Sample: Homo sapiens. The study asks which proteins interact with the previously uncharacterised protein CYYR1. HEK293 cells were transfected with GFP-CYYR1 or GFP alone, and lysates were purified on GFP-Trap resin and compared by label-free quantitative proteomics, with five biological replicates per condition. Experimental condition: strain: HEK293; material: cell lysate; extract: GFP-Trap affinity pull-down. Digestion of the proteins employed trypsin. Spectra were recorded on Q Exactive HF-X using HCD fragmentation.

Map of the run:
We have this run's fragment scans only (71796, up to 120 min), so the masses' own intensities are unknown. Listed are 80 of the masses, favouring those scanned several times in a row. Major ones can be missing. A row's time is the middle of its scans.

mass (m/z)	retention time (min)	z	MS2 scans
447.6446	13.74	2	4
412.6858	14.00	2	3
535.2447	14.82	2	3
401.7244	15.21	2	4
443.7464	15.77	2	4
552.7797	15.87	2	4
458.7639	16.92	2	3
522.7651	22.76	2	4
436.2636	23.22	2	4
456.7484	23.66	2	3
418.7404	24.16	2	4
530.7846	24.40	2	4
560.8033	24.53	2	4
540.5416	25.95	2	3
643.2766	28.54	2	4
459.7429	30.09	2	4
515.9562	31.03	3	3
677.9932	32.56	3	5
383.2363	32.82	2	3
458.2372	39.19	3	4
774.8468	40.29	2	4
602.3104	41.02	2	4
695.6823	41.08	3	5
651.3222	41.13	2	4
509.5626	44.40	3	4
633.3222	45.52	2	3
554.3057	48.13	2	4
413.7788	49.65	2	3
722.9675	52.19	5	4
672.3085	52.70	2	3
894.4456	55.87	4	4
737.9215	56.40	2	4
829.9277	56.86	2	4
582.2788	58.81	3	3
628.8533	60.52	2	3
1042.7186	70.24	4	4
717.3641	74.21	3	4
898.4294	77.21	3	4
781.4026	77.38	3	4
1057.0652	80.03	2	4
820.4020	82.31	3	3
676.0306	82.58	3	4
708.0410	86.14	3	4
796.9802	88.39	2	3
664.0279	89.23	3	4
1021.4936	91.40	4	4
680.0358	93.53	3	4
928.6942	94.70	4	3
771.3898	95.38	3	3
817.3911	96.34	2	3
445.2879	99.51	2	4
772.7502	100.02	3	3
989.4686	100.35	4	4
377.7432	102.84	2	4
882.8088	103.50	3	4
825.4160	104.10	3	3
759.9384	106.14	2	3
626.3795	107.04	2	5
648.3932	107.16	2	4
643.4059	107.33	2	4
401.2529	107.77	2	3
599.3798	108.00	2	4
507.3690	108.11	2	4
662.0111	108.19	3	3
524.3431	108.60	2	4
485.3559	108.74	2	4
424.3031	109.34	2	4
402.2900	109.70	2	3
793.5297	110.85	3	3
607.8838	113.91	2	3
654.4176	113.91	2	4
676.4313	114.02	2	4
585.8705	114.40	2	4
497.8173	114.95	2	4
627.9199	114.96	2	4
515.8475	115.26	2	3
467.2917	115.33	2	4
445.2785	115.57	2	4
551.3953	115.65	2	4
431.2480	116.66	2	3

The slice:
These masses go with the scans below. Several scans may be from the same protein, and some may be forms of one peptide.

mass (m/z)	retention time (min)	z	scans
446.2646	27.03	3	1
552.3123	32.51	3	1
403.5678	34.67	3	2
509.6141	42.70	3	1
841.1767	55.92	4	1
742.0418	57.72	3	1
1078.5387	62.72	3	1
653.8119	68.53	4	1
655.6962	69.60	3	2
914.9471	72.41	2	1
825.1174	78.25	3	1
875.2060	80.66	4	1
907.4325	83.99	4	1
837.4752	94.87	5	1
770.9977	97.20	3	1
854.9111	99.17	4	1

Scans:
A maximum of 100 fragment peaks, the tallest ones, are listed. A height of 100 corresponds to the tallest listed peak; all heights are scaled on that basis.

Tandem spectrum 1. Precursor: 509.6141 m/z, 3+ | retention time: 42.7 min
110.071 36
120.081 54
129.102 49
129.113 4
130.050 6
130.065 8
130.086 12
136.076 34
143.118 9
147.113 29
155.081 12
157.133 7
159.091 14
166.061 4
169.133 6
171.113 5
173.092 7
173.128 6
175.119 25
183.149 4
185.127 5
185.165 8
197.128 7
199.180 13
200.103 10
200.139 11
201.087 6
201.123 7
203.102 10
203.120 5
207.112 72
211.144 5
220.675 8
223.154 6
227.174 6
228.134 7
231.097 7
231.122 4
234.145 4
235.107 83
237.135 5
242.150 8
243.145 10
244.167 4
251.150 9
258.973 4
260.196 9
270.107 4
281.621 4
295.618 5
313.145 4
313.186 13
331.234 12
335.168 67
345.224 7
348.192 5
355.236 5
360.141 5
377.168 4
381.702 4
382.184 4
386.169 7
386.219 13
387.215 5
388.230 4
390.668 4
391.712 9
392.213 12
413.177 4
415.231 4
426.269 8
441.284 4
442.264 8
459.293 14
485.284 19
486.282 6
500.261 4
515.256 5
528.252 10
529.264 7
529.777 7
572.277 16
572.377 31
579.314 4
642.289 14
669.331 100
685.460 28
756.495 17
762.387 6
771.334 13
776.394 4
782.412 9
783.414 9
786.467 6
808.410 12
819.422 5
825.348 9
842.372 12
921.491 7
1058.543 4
Candidate: ERNQNEALLQAIK (99%)
Ions assigned:
m/z 129.102: y1-H2O
m/z 129.113: imm R
m/z 130.086: y1-NH3
m/z 147.113: y1
m/z 260.196: y2
m/z 331.234: y3
m/z 377.168: b6-H2O 2+
m/z 382.184: b3-H2O
m/z 386.169: b6 2+
m/z 413.177: b7-NH3 2+
m/z 441.284: y4-H2O
m/z 442.264: y4-NH3
m/z 459.293: y4
m/z 528.252: b4
m/z 572.377: y5
m/z 642.289: b5
m/z 685.460: y6
m/z 756.495: y7
m/z 771.334: b6
m/z 825.348: b7-NH3
m/z 842.372: b7
Apparently also in the isolation window: SFLPGEGPGR, charge 2, m/z 508.76; its peaks: y1 175.119, b2 235.107, b3 348.192, y5 515.256, y6 572.277, y7 669.331, y8 782.412

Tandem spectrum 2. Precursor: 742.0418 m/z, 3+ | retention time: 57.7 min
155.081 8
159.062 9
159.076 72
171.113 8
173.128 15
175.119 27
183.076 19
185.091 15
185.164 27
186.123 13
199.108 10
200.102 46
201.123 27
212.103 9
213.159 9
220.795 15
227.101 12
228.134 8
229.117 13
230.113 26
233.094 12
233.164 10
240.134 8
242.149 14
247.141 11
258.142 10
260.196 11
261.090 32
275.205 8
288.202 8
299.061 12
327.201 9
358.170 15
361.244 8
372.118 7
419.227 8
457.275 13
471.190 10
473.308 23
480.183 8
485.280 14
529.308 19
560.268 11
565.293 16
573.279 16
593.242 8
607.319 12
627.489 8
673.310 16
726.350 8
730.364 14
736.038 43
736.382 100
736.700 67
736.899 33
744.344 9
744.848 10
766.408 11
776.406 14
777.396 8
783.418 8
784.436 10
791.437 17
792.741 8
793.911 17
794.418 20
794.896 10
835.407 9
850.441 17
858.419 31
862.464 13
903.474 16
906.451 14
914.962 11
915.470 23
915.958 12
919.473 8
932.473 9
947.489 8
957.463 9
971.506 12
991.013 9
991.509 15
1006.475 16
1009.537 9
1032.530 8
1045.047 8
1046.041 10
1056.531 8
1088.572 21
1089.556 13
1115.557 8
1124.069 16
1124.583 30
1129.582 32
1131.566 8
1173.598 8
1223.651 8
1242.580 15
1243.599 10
Candidate: QDSGHLDLRNPEAALSPTFR (90%)
Ions assigned:
m/z 175.119: y1
m/z 560.268: b10-NH3 2+
m/z 607.319: y5
m/z 673.310: b12-NH3 2+
m/z 736.038: prec-H2O 3+
m/z 744.344: b14-NH3 2+
m/z 744.848: b14-NH3 2+ M+1
m/z 791.437: y7
m/z 793.911: y14 2+
m/z 794.418: y14 2+ M+1
m/z 862.464: y8
m/z 947.489: y17 2+
m/z 991.013: y18 2+
m/z 991.509: y9
m/z 1088.572: y10

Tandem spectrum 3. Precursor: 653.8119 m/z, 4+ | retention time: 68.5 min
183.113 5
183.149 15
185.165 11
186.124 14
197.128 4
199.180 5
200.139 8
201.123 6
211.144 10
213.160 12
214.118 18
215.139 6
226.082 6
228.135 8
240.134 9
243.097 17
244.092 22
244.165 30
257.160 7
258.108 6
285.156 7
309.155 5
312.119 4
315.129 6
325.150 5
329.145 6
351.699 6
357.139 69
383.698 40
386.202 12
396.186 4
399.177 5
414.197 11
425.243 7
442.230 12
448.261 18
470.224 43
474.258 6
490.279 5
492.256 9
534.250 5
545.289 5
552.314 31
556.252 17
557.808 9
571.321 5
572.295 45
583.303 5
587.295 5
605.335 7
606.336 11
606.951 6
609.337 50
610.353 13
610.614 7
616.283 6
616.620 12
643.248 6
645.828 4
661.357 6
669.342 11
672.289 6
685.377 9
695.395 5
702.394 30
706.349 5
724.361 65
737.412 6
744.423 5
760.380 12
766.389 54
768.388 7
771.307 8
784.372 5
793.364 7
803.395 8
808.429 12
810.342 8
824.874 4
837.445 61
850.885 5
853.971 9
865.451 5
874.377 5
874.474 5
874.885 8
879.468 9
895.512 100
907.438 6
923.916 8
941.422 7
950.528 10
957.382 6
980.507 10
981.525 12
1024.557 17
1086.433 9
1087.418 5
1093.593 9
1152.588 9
Candidate: GGFHEDQWEKEFEKVPLFM(ox)SR (90%)
Ions assigned:
m/z 351.699: y6-CH4SO 2+
m/z 383.698: y6 2+
m/z 399.177: b4
m/z 492.256: y4-CH4SO
m/z 556.252: y4
m/z 616.283: b15 3+
m/z 616.620: b15 3+ M+1
m/z 643.248: b6
m/z 669.342: y5
m/z 672.289: b11 2+
m/z 702.394: y6-CH4SO
m/z 766.389: y6
m/z 771.307: b7
m/z 784.372: b19 3+
m/z 810.342: b13 2+
m/z 865.451: y7
m/z 874.377: b14 2+
m/z 874.885: b14 2+ M+1
m/z 923.916: b15 2+
m/z 957.382: b8
m/z 1086.433: b9

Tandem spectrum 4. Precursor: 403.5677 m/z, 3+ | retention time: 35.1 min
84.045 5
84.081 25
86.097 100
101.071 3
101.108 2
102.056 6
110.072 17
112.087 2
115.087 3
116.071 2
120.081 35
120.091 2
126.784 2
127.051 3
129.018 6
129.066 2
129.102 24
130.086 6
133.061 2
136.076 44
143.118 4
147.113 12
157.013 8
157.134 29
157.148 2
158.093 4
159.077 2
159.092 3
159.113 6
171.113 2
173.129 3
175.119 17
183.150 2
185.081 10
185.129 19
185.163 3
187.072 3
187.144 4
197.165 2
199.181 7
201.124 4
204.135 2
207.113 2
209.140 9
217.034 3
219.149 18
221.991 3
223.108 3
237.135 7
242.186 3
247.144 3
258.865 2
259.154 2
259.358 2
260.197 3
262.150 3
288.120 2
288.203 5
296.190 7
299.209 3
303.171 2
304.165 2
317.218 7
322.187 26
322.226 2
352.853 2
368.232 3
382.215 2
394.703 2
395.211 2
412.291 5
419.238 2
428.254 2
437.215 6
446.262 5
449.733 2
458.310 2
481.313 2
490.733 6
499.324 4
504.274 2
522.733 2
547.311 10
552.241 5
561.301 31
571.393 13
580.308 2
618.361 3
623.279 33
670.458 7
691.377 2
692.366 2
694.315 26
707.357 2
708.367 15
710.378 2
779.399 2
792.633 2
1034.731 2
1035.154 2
Candidate: KAVISYTEGLK (99%)
Ions assigned:
m/z 84.045: imm E-H2O
m/z 84.081: imm K-NH3
m/z 86.097: imm L/I
m/z 101.108: a1
m/z 102.056: imm E
m/z 129.102: y1-H2O
m/z 130.086: y1-NH3
m/z 136.076: imm Y
m/z 147.113: y1
m/z 159.113: y3 2+
m/z 242.186: y2-H2O
m/z 260.197: y2
m/z 288.120: int. TEG
m/z 299.209: b3
m/z 304.165: y8 3+
m/z 317.218: y3
m/z 412.291: b4
m/z 428.254: y4-H2O
m/z 446.262: y4
m/z 481.313: b5-H2O
m/z 499.324: b5
m/z 547.311: y5
m/z 692.366: y6-H2O
m/z 710.378: y6
m/z 779.399: y7-H2O
Apparently also in the isolation window: LAADDFR, charge 2, m/z 404.20; its peaks: y1 175.119, b2 185.129, y2 322.187, y3 437.215, y4 552.241, y5 623.279, y6 694.315

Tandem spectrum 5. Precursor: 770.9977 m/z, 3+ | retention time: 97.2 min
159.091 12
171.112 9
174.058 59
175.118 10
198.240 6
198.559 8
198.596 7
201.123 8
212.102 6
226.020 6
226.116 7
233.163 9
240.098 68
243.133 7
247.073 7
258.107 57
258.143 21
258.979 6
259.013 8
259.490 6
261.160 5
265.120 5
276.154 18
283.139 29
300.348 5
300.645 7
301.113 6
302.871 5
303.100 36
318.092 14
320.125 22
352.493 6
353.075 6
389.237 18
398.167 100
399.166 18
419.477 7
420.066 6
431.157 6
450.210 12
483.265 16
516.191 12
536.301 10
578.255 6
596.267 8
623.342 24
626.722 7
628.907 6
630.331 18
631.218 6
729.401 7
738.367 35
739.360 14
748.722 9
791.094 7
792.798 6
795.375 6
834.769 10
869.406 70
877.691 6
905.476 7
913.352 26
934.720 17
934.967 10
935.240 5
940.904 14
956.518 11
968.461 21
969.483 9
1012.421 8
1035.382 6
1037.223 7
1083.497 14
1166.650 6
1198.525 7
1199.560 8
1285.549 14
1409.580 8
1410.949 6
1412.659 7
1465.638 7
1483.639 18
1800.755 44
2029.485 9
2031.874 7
Candidate: (ac)-MEQPGQDPTSDDVMDSFLEK (99%)
Ions assigned:
m/z 174.058: b1
m/z 258.143: y2-H2O
m/z 276.154: y2
m/z 283.139: int. QPG
m/z 301.113: int. GQD
m/z 303.100: b2
m/z 318.092: int. SDD
m/z 389.237: y3
m/z 398.167: int. PGQD
m/z 431.157: b3
m/z 516.191: int. PTSDD
m/z 536.301: y4
m/z 596.267: int. PGQDPT
m/z 623.342: y5
m/z 738.367: y6
m/z 869.406: y7
m/z 940.904: y17 2+
m/z 968.461: y8
m/z 1083.497: y9
m/z 1198.525: y10
m/z 1285.549: y11
m/z 1465.638: y13-H2O
m/z 1483.639: y13

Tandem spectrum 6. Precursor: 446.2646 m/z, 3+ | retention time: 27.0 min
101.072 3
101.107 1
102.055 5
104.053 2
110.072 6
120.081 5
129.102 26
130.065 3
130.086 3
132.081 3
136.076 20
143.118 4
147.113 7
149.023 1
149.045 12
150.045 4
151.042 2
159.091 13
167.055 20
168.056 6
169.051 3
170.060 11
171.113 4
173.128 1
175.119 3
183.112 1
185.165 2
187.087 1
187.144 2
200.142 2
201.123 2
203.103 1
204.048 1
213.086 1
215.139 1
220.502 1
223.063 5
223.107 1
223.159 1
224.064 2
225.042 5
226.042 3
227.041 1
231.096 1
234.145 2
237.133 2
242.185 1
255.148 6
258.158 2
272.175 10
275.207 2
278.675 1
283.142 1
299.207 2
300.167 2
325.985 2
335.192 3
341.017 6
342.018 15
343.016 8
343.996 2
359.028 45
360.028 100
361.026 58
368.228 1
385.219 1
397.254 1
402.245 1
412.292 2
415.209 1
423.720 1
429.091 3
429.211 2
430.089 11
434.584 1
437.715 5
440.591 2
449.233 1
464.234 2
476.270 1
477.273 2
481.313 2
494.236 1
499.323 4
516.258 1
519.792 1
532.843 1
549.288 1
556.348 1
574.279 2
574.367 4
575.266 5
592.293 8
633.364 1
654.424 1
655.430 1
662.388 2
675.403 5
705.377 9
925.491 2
Relative to scan 4, this peptide measures about 128.09 Da heavier. The peaks in common include scan 4's b3, b4, b5 and y1. Moved by the same mass, divided by the ion's charge: that scan's y3 2+ to 223.159 (y4 2+ here), y5 to 675.403 (y6 here).
Candidate: KAVISYTEGLKK (90%)
Ions assigned:
m/z 101.107: a1
m/z 102.055: imm E
m/z 129.102: y1-H2O
m/z 130.086: y1-NH3
m/z 136.076: imm Y
m/z 147.113: y1
m/z 183.112: b2-NH3
m/z 200.142: b2
m/z 223.159: y4 2+
m/z 275.207: y2
m/z 278.675: y5-H2O 2+
m/z 299.207: b3
m/z 412.292: b4
m/z 440.591: prec-NH3 3+
m/z 481.313: b5-H2O
m/z 499.323: b5
m/z 519.792: y9 2+
m/z 556.348: y5-H2O
m/z 662.388: b6
m/z 675.403: y6
m/z 925.491: y8

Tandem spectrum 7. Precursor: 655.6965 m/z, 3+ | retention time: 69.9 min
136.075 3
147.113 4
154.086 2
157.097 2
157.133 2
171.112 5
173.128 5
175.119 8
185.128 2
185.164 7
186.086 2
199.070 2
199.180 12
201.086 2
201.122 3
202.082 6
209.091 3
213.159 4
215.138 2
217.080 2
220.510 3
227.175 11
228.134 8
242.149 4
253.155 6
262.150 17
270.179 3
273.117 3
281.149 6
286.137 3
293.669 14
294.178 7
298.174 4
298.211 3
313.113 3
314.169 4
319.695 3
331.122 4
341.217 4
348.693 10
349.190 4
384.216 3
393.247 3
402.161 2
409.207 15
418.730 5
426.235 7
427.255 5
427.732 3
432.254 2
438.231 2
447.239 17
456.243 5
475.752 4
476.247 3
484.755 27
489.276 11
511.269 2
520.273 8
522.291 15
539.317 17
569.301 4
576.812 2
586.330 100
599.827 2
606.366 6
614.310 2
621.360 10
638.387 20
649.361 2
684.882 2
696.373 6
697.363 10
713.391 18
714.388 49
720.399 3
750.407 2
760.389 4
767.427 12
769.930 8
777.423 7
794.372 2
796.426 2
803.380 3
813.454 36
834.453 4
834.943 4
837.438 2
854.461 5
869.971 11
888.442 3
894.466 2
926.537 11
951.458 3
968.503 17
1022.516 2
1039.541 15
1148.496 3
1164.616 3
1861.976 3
Candidate: SNRVVRTLQNTPSLHSR (90%)
Ions assigned:
m/z 175.119: y1
m/z 202.082: b2
m/z 262.150: y2
m/z 348.693: y6 2+
m/z 447.239: y8-H2O 2+
m/z 456.243: y8 2+
m/z 511.269: y9-H2O 2+
m/z 520.273: y9 2+
m/z 576.812: y10 2+
m/z 696.373: y6
m/z 813.454: b7
m/z 926.537: b8
m/z 1022.516: y9-NH3
m/z 1039.541: y9
Apparently also in the isolation window: VGELKDDDFEKISELGAGNGGVVFK, charge 4, m/z 656.59; its peaks: y1 147.113, b2 157.097, b3 286.137, y3 393.247, y7 720.399, y8 777.423

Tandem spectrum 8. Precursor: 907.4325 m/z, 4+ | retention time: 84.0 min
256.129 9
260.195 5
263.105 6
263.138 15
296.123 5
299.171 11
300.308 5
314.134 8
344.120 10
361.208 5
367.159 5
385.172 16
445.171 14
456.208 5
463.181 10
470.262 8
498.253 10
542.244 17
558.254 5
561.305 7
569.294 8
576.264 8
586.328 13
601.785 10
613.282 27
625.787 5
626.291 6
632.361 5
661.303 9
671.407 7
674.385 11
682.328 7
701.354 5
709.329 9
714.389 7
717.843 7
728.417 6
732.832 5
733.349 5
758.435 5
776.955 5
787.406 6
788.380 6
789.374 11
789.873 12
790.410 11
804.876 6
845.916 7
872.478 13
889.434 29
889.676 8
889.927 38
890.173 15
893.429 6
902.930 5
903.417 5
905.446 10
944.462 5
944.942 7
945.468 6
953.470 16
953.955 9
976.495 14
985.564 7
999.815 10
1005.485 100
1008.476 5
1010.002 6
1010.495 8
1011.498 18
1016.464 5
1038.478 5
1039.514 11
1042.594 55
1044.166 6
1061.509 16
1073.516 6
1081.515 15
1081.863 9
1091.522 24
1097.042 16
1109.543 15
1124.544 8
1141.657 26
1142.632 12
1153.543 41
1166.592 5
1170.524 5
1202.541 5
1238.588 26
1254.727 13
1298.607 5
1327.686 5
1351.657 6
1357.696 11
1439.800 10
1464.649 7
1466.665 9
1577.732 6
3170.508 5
Candidate: APSEIDPRENPDLACLQSIIFDEERSPEEQAK (99%)
Ions assigned:
m/z 256.129: b3
m/z 263.105: int. FD
m/z 296.123: int. PSE-H2O
m/z 314.134: int. PSE
m/z 367.159: b4-H2O
m/z 385.172: b4
m/z 470.262: a5
m/z 498.253: b5
m/z 542.244: int. PSEID
m/z 601.785: y10 2+
m/z 613.282: b6
m/z 661.303: b12 2+
m/z 701.354: y6
m/z 709.329: b13-NH3 2+
m/z 717.843: b13 2+
m/z 732.832: y12 2+
m/z 788.380: y7
m/z 789.374: y13 2+
m/z 789.873: y13 2+ M+1
m/z 804.876: b15 2+
m/z 845.916: y14 2+
m/z 889.434: y15 2+
m/z 889.676: y31 4+
m/z 902.930: prec-H2O 4+
m/z 944.462: y8
m/z 944.942: y16-NH3 2+
m/z 953.470: y16 2+
m/z 1005.485: y26 3+
m/z 1008.476: b27 3+
m/z 1010.002: y17 2+
m/z 1010.495: y17 2+ M+1
m/z 1061.509: y18 2+
m/z 1073.516: y9
m/z 1081.515: y28 3+
m/z 1091.522: b10-H2O
m/z 1097.042: y19 2+
m/z 1109.543: b10
m/z 1124.544: y29 3+
m/z 1153.543: y30 3+
m/z 1202.541: y10
m/z 1464.649: y12
m/z 1577.732: y13

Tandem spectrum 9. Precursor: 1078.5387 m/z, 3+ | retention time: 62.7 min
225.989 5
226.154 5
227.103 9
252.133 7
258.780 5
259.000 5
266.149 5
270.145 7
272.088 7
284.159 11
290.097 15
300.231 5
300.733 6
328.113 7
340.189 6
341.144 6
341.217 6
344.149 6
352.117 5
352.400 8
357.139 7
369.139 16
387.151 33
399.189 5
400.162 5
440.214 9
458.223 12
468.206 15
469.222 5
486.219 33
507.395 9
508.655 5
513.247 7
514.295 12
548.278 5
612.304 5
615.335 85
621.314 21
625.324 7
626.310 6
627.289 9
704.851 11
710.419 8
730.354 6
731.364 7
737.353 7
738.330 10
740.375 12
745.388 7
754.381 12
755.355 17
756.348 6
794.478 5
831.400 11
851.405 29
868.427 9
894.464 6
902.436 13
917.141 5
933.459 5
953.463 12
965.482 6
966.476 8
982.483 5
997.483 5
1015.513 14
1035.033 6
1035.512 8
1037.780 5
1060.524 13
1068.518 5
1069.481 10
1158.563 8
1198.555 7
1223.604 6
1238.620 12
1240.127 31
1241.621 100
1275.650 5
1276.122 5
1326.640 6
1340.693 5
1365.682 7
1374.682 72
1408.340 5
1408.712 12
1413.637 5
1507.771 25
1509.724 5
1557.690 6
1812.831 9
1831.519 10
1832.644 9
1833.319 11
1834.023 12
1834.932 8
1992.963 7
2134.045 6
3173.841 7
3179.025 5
Candidate: SDSPVPTAPTSGGPKPSTASAVPELATDPELEK (90%)
Ions assigned:
m/z 226.154: int. PK
m/z 227.103: int. PE
m/z 252.133: int. PTA-H2O
m/z 266.149: int. SPV-H2O
m/z 270.145: int. PTA
m/z 272.088: b3-H2O
m/z 284.159: int. SPV
m/z 290.097: b3
m/z 369.139: b4-H2O
m/z 387.151: b4
m/z 399.189: int. DSPV
m/z 458.223: a5
m/z 468.206: b5-H2O
m/z 486.219: b5
m/z 612.304: y11-H2O 2+
m/z 615.335: y5
m/z 621.314: y11 2+
m/z 730.354: y6
m/z 737.353: b8-H2O
m/z 755.355: b8
m/z 831.400: y7
m/z 868.427: b19 2+
m/z 902.436: y8
m/z 953.463: b10
m/z 1015.513: y9
m/z 1060.524: y21-NH3 2+
m/z 1223.604: y11-H2O
m/z 1240.127: y25 2+
m/z 1241.621: y11
m/z 1275.650: y26 2+
m/z 1340.693: y12
m/z 1365.682: y28-H2O 2+
m/z 1374.682: y28 2+
m/z 1507.771: y31-NH3 2+
m/z 1992.963: b22

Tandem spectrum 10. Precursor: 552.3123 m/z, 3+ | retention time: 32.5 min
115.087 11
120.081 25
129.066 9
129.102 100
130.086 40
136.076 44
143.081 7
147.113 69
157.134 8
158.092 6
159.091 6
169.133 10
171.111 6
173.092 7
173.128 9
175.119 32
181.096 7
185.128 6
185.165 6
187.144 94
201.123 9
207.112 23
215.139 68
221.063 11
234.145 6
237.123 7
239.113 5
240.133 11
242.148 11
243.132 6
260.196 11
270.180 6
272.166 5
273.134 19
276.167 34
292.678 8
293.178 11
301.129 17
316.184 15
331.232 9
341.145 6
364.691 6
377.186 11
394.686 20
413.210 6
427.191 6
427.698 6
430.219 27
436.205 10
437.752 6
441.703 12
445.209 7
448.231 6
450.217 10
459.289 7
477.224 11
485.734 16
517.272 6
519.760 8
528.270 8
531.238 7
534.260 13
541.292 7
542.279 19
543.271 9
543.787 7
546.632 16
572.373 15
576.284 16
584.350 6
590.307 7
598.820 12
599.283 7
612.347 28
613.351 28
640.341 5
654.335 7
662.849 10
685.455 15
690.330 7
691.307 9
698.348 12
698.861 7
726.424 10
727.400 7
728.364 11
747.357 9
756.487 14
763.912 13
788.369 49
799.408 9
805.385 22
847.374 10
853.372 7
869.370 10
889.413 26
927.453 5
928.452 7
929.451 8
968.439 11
Relative to scan 1, this peptide measures about 128.09 Da heavier. Shared peaks include that scan's y1, y2, y3, y4, y5, y6 and y7. Shifted by that mass, divided by the ion's charge: scan 1's b6 2+ to 450.217 (b7 2+ here).
Candidate: KERNQNEALLQAIK (99%)
Ions assigned:
m/z 129.102: y1-H2O
m/z 130.086: y1-NH3
m/z 147.113: y1
m/z 240.133: b2-H2O
m/z 260.196: y2
m/z 331.232: y3
m/z 377.186: b6-NH3 2+
m/z 441.703: b7-NH3 2+
m/z 450.217: b7 2+
m/z 459.289: y4
m/z 477.224: b8-NH3 2+
m/z 485.734: b8 2+
m/z 542.279: b9 2+
m/z 546.632: prec-NH3 3+
m/z 572.373: y5
m/z 590.307: b10-NH3 2+
m/z 598.820: b10 2+
m/z 654.335: b11-NH3 2+
m/z 662.849: b11 2+
m/z 685.455: y6
m/z 756.487: y7
m/z 763.912: y13 2+

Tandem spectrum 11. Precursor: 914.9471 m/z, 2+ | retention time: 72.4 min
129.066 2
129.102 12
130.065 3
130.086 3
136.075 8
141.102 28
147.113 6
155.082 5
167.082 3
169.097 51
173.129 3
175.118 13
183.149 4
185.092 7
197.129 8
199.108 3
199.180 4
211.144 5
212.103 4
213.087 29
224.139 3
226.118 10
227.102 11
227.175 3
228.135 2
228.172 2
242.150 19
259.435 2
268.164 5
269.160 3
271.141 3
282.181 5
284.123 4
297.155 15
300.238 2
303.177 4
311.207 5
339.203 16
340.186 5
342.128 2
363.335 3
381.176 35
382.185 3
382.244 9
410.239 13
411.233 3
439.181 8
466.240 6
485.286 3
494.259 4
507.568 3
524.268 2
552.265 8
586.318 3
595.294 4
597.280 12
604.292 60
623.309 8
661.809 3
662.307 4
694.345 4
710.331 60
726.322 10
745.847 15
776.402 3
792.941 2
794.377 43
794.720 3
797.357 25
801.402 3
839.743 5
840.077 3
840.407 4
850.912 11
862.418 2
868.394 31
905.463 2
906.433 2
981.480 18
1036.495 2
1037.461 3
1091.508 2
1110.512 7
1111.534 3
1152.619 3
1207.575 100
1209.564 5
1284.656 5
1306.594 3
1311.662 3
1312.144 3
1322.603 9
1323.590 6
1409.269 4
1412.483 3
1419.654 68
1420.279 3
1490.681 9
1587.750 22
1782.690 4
Candidate: GALPAPDPELAAEMYQR (99%)
Ions assigned:
m/z 129.066: b2
m/z 136.075: imm Y
m/z 141.102: int. PA-CO
m/z 169.097: int. PA
m/z 175.118: y1
m/z 183.149: int. LP-CO
m/z 185.092: int. PD-CO
m/z 199.108: int. PE-CO
m/z 211.144: int. LP
m/z 213.087: int. PD
m/z 224.139: b3-H2O
m/z 227.102: int. PE
m/z 242.150: b3
m/z 282.181: int. ALP
m/z 284.123: int. APD
m/z 303.177: y2
m/z 311.207: a4
m/z 339.203: b4
m/z 340.186: int. PEL
m/z 342.128: int. DPE
m/z 381.176: int. PAPD
m/z 382.244: a5
m/z 410.239: b5
m/z 439.181: int. PDPE
m/z 466.240: y3
m/z 552.265: int. PDPEL
m/z 597.280: y4
m/z 604.292: y10 2+
m/z 661.809: y11 2+
m/z 662.307: y11 2+ M+1
m/z 710.331: y12 2+
m/z 726.322: y5
m/z 745.847: y13 2+
m/z 794.377: y14 2+
m/z 797.357: y6
m/z 850.912: y15 2+
m/z 868.394: y7
m/z 906.433: prec-NH3 2+
m/z 981.480: y8
m/z 1207.575: y10
m/z 1322.603: y11
m/z 1419.654: y12
m/z 1490.681: y13
m/z 1587.750: y14

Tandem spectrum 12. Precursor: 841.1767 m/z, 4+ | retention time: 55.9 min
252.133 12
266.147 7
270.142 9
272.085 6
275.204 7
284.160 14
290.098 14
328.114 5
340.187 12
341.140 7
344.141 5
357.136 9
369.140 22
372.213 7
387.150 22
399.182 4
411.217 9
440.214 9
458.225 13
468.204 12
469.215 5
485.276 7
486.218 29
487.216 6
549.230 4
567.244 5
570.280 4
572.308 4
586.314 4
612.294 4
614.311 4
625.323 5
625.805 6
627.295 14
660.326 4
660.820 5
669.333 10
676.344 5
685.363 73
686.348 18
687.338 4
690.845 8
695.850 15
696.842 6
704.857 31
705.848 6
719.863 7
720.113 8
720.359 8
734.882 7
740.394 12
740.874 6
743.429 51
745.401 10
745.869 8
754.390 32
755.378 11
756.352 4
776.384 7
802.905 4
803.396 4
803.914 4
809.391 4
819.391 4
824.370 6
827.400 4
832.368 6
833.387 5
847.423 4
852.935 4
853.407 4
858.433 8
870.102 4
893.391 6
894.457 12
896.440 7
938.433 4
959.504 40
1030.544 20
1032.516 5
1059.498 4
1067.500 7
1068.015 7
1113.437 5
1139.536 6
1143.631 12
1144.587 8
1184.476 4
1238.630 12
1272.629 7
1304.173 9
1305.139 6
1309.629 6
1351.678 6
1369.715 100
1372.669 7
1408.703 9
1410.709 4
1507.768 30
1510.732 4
Relative to scan 9, this peptide measures about 128.08 Da heavier. Shared peaks include scan 9's b3, b4 and b5. Shifted by that mass, divided by the ion's charge: scan 9's y5 to 743.429 (y6 here), y7 to 959.504 (y8 here), y11 to 1369.715 (y12 here), y11 2+ to 685.363 (y12 2+ here), y25 2+ to 1304.173 (y26 2+ here).
Candidate: SDSPVPTAPTSGGPKPSTASAVPELATDPELEKK (90%)
Ions assigned:
m/z 252.133: int. PTA-H2O
m/z 270.142: int. PTA
m/z 272.085: b3-H2O
m/z 275.204: y2
m/z 284.160: int. SPV
m/z 290.098: b3
m/z 340.187: int. PEL
m/z 369.140: b4-H2O
m/z 372.213: y6 2+
m/z 387.150: b4
m/z 458.225: a5
m/z 468.204: b5-H2O
m/z 486.218: b5
m/z 572.308: y10 2+
m/z 627.295: int. PELATD
m/z 685.363: y12 2+
m/z 743.429: y6
m/z 959.504: y8
m/z 1030.544: y9
m/z 1143.631: y10
m/z 1304.173: y26 2+
m/z 1369.715: y12

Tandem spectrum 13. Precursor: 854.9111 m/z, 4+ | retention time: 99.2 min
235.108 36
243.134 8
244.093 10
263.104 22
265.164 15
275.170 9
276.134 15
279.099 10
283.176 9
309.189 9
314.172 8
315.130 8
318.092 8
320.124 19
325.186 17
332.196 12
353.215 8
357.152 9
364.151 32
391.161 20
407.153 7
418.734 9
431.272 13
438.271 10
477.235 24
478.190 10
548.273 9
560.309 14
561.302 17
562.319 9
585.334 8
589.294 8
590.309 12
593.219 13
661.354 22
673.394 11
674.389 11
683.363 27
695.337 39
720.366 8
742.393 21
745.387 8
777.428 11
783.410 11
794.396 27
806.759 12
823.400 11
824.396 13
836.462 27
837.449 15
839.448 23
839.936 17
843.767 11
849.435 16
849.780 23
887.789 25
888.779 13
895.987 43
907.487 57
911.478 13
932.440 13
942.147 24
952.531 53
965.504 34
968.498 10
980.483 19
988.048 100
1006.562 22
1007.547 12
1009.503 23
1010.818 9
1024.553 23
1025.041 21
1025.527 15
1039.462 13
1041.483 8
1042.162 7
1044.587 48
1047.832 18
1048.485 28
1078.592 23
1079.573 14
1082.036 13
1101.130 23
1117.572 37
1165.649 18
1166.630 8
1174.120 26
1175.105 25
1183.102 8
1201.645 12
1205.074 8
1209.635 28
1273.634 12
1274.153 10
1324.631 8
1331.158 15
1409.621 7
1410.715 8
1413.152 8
Candidate: AGFDSDYDQALADIRENEQSLLEYLEKQR (99%)
Ions assigned:
m/z 276.134: b3
m/z 315.130: int. DQA
m/z 318.092: int. DSD
m/z 320.124: int. GFD
m/z 391.161: b4
m/z 407.153: int. YDQ
m/z 418.734: y6 2+
m/z 431.272: y3
m/z 478.190: b5
m/z 560.309: y4
m/z 593.219: b6
m/z 673.394: y5
m/z 683.363: y16 3+
m/z 745.387: y18 3+
m/z 806.759: y20 3+
m/z 836.462: y6
m/z 849.435: y21 3+
m/z 887.789: y22 3+
m/z 942.147: y23 3+
m/z 965.504: y7
m/z 980.483: y24 3+
m/z 1009.503: y25 3+
m/z 1024.553: y16 2+
m/z 1047.832: y26 3+
m/z 1078.592: y8
m/z 1082.036: y17 2+
m/z 1117.572: y18 2+
m/z 1174.120: y19 2+
m/z 1209.635: y20 2+
m/z 1331.158: y22 2+

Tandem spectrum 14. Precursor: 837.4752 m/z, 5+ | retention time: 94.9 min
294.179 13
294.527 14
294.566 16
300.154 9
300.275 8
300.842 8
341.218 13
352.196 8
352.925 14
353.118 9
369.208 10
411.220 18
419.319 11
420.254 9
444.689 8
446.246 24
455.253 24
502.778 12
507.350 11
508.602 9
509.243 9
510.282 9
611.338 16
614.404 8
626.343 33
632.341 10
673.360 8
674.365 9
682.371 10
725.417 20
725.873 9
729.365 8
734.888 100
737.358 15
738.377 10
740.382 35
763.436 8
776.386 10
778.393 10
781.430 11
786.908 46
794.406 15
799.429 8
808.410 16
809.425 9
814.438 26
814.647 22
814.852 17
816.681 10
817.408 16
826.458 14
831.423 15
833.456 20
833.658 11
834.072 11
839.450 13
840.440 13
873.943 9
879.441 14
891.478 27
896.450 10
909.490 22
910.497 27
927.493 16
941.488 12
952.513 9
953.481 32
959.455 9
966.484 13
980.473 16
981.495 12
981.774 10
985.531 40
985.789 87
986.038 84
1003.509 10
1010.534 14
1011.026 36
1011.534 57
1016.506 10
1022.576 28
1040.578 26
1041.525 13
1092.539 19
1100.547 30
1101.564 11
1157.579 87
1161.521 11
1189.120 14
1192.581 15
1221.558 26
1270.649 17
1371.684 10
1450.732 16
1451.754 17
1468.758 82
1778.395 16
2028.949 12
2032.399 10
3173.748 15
Candidate: no peptide assigned

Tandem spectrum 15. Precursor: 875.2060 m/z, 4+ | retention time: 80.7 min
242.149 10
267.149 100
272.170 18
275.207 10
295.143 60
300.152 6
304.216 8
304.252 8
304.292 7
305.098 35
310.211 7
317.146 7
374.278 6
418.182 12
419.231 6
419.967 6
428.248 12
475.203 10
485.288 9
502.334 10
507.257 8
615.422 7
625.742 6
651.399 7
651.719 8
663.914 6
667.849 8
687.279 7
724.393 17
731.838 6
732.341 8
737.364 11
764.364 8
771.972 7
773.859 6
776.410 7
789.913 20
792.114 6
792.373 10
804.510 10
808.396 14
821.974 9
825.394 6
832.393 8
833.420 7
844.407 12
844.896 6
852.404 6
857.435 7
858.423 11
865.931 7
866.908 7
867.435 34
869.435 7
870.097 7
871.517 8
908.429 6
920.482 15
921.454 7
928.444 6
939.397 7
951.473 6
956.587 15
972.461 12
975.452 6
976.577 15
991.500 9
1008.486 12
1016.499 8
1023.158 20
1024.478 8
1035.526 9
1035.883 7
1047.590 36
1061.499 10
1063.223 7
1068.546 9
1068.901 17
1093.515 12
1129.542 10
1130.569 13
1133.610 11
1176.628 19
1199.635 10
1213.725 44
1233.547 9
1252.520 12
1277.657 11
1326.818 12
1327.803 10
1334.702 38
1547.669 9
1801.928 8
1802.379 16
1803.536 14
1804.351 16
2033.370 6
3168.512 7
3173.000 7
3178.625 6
Candidate: FFVDGQWTHDPSEPIVTSQLGTVNNIIQVKK (90%)
Ions assigned:
m/z 267.149: a2
m/z 275.207: y2
m/z 295.143: b2
m/z 310.211: int. PIV
m/z 317.146: int. TSQ
m/z 374.278: y3
m/z 502.334: y4
m/z 615.422: y5
m/z 651.399: y18 3+
m/z 663.914: y12 2+
m/z 821.974: y15 2+
m/z 871.517: y16 2+
m/z 928.444: b16 2+
m/z 956.587: y8
m/z 976.577: y18 2+
m/z 1035.526: y28 3+
m/z 1068.546: y29 3+
m/z 1213.725: y11
m/z 1233.547: b10
m/z 1326.818: y12

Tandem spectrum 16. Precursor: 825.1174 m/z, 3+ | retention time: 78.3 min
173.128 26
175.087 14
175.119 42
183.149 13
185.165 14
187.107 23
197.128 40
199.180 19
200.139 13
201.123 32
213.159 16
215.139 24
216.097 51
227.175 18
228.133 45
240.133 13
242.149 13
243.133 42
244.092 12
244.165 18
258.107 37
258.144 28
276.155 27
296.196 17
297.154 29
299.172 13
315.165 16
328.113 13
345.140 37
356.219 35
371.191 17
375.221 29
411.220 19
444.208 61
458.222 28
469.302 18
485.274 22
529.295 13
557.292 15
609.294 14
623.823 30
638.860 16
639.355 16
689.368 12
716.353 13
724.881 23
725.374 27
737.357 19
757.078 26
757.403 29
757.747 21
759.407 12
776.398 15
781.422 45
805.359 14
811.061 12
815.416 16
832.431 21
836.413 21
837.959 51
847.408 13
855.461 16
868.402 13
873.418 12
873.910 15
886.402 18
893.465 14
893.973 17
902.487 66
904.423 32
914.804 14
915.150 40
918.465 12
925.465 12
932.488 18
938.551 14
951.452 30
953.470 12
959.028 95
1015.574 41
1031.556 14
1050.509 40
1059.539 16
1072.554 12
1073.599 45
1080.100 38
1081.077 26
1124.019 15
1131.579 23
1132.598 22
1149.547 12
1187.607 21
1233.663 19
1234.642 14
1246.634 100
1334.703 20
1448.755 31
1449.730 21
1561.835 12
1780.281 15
Candidate: VSQEILELLNTTTAKEQSIVEK (99%)
Ions assigned:
m/z 187.107: b2
m/z 258.144: y2-H2O
m/z 276.155: y2
m/z 297.154: b3-H2O
m/z 315.165: b3
m/z 345.140: int. SQE
m/z 356.219: int. EIL
m/z 371.191: int. QEI
m/z 375.221: y3
m/z 444.208: b4
m/z 458.222: int. SQEI
m/z 469.302: int. ILEL
m/z 529.295: a5
m/z 557.292: b5
m/z 724.881: y13 2+
m/z 781.422: y14 2+
m/z 815.416: y7-NH3
m/z 832.431: y7
m/z 837.959: y15 2+
m/z 893.973: y16-NH3 2+
m/z 902.487: y16 2+
m/z 959.028: y17 2+
m/z 1015.574: y18 2+
m/z 1031.556: y9
m/z 1080.100: y19 2+
m/z 1233.663: y11
m/z 1334.703: y12
m/z 1448.755: y13
m/z 1561.835: y14

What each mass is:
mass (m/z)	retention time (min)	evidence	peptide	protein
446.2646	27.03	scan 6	KAVISYTEGLKK	TTC4
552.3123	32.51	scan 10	KERNQNEALLQAIK	TTC4
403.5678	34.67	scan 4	KAVISYTEGLK	TTC4
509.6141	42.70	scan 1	ERNQNEALLQAIK	TTC4
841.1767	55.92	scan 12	SDSPVPTAPTSGGPKPSTASAVPELATDPELEKK	METTL3
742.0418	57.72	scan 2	QDSGHLDLRNPEAALSPTFR	METTL3
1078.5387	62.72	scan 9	SDSPVPTAPTSGGPKPSTASAVPELATDPELEK	METTL3
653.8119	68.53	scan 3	GGFHEDQWEKEFEKVPLFM(ox)SR	TTC4
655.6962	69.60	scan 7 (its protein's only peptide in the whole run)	SNRVVRTLQNTPSLHSR	PEX16 (rests on one peptide)
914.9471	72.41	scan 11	GALPAPDPELAAEMYQR	RSAD1
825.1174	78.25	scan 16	VSQEILELLNTTTAKEQSIVEK	METTL3
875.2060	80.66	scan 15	FFVDGQWTHDPSEPIVTSQLGTVNNIIQVKK	PRKAB1
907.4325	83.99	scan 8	APSEIDPRENPDLACLQSIIFDEERSPEEQAK	TTC4
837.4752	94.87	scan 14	unlabelled	-
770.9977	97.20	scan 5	(ac)-MEQPGQDPTSDDVMDSFLEK	TTC4
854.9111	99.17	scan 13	AGFDSDYDQALADIRENEQSLLEYLEKQR	MSH6

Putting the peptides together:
- Scans 1, 3, 4, 5, 6, 8 and 10: 7 peptides of Tetratricopeptide repeat protein 4 (TTC4, O95801). These scans cover residues 1-20, 28-80, 97-108 and 214-227 of its 387 residues.
- Scans 2, 9, 12 and 16: 4 peptides of N(6)-adenosine-methyltransferase catalytic subunit METTL3 (METTL3, Q86U44). These scans cover residues 28-81 and 242-263 of its 580 residues.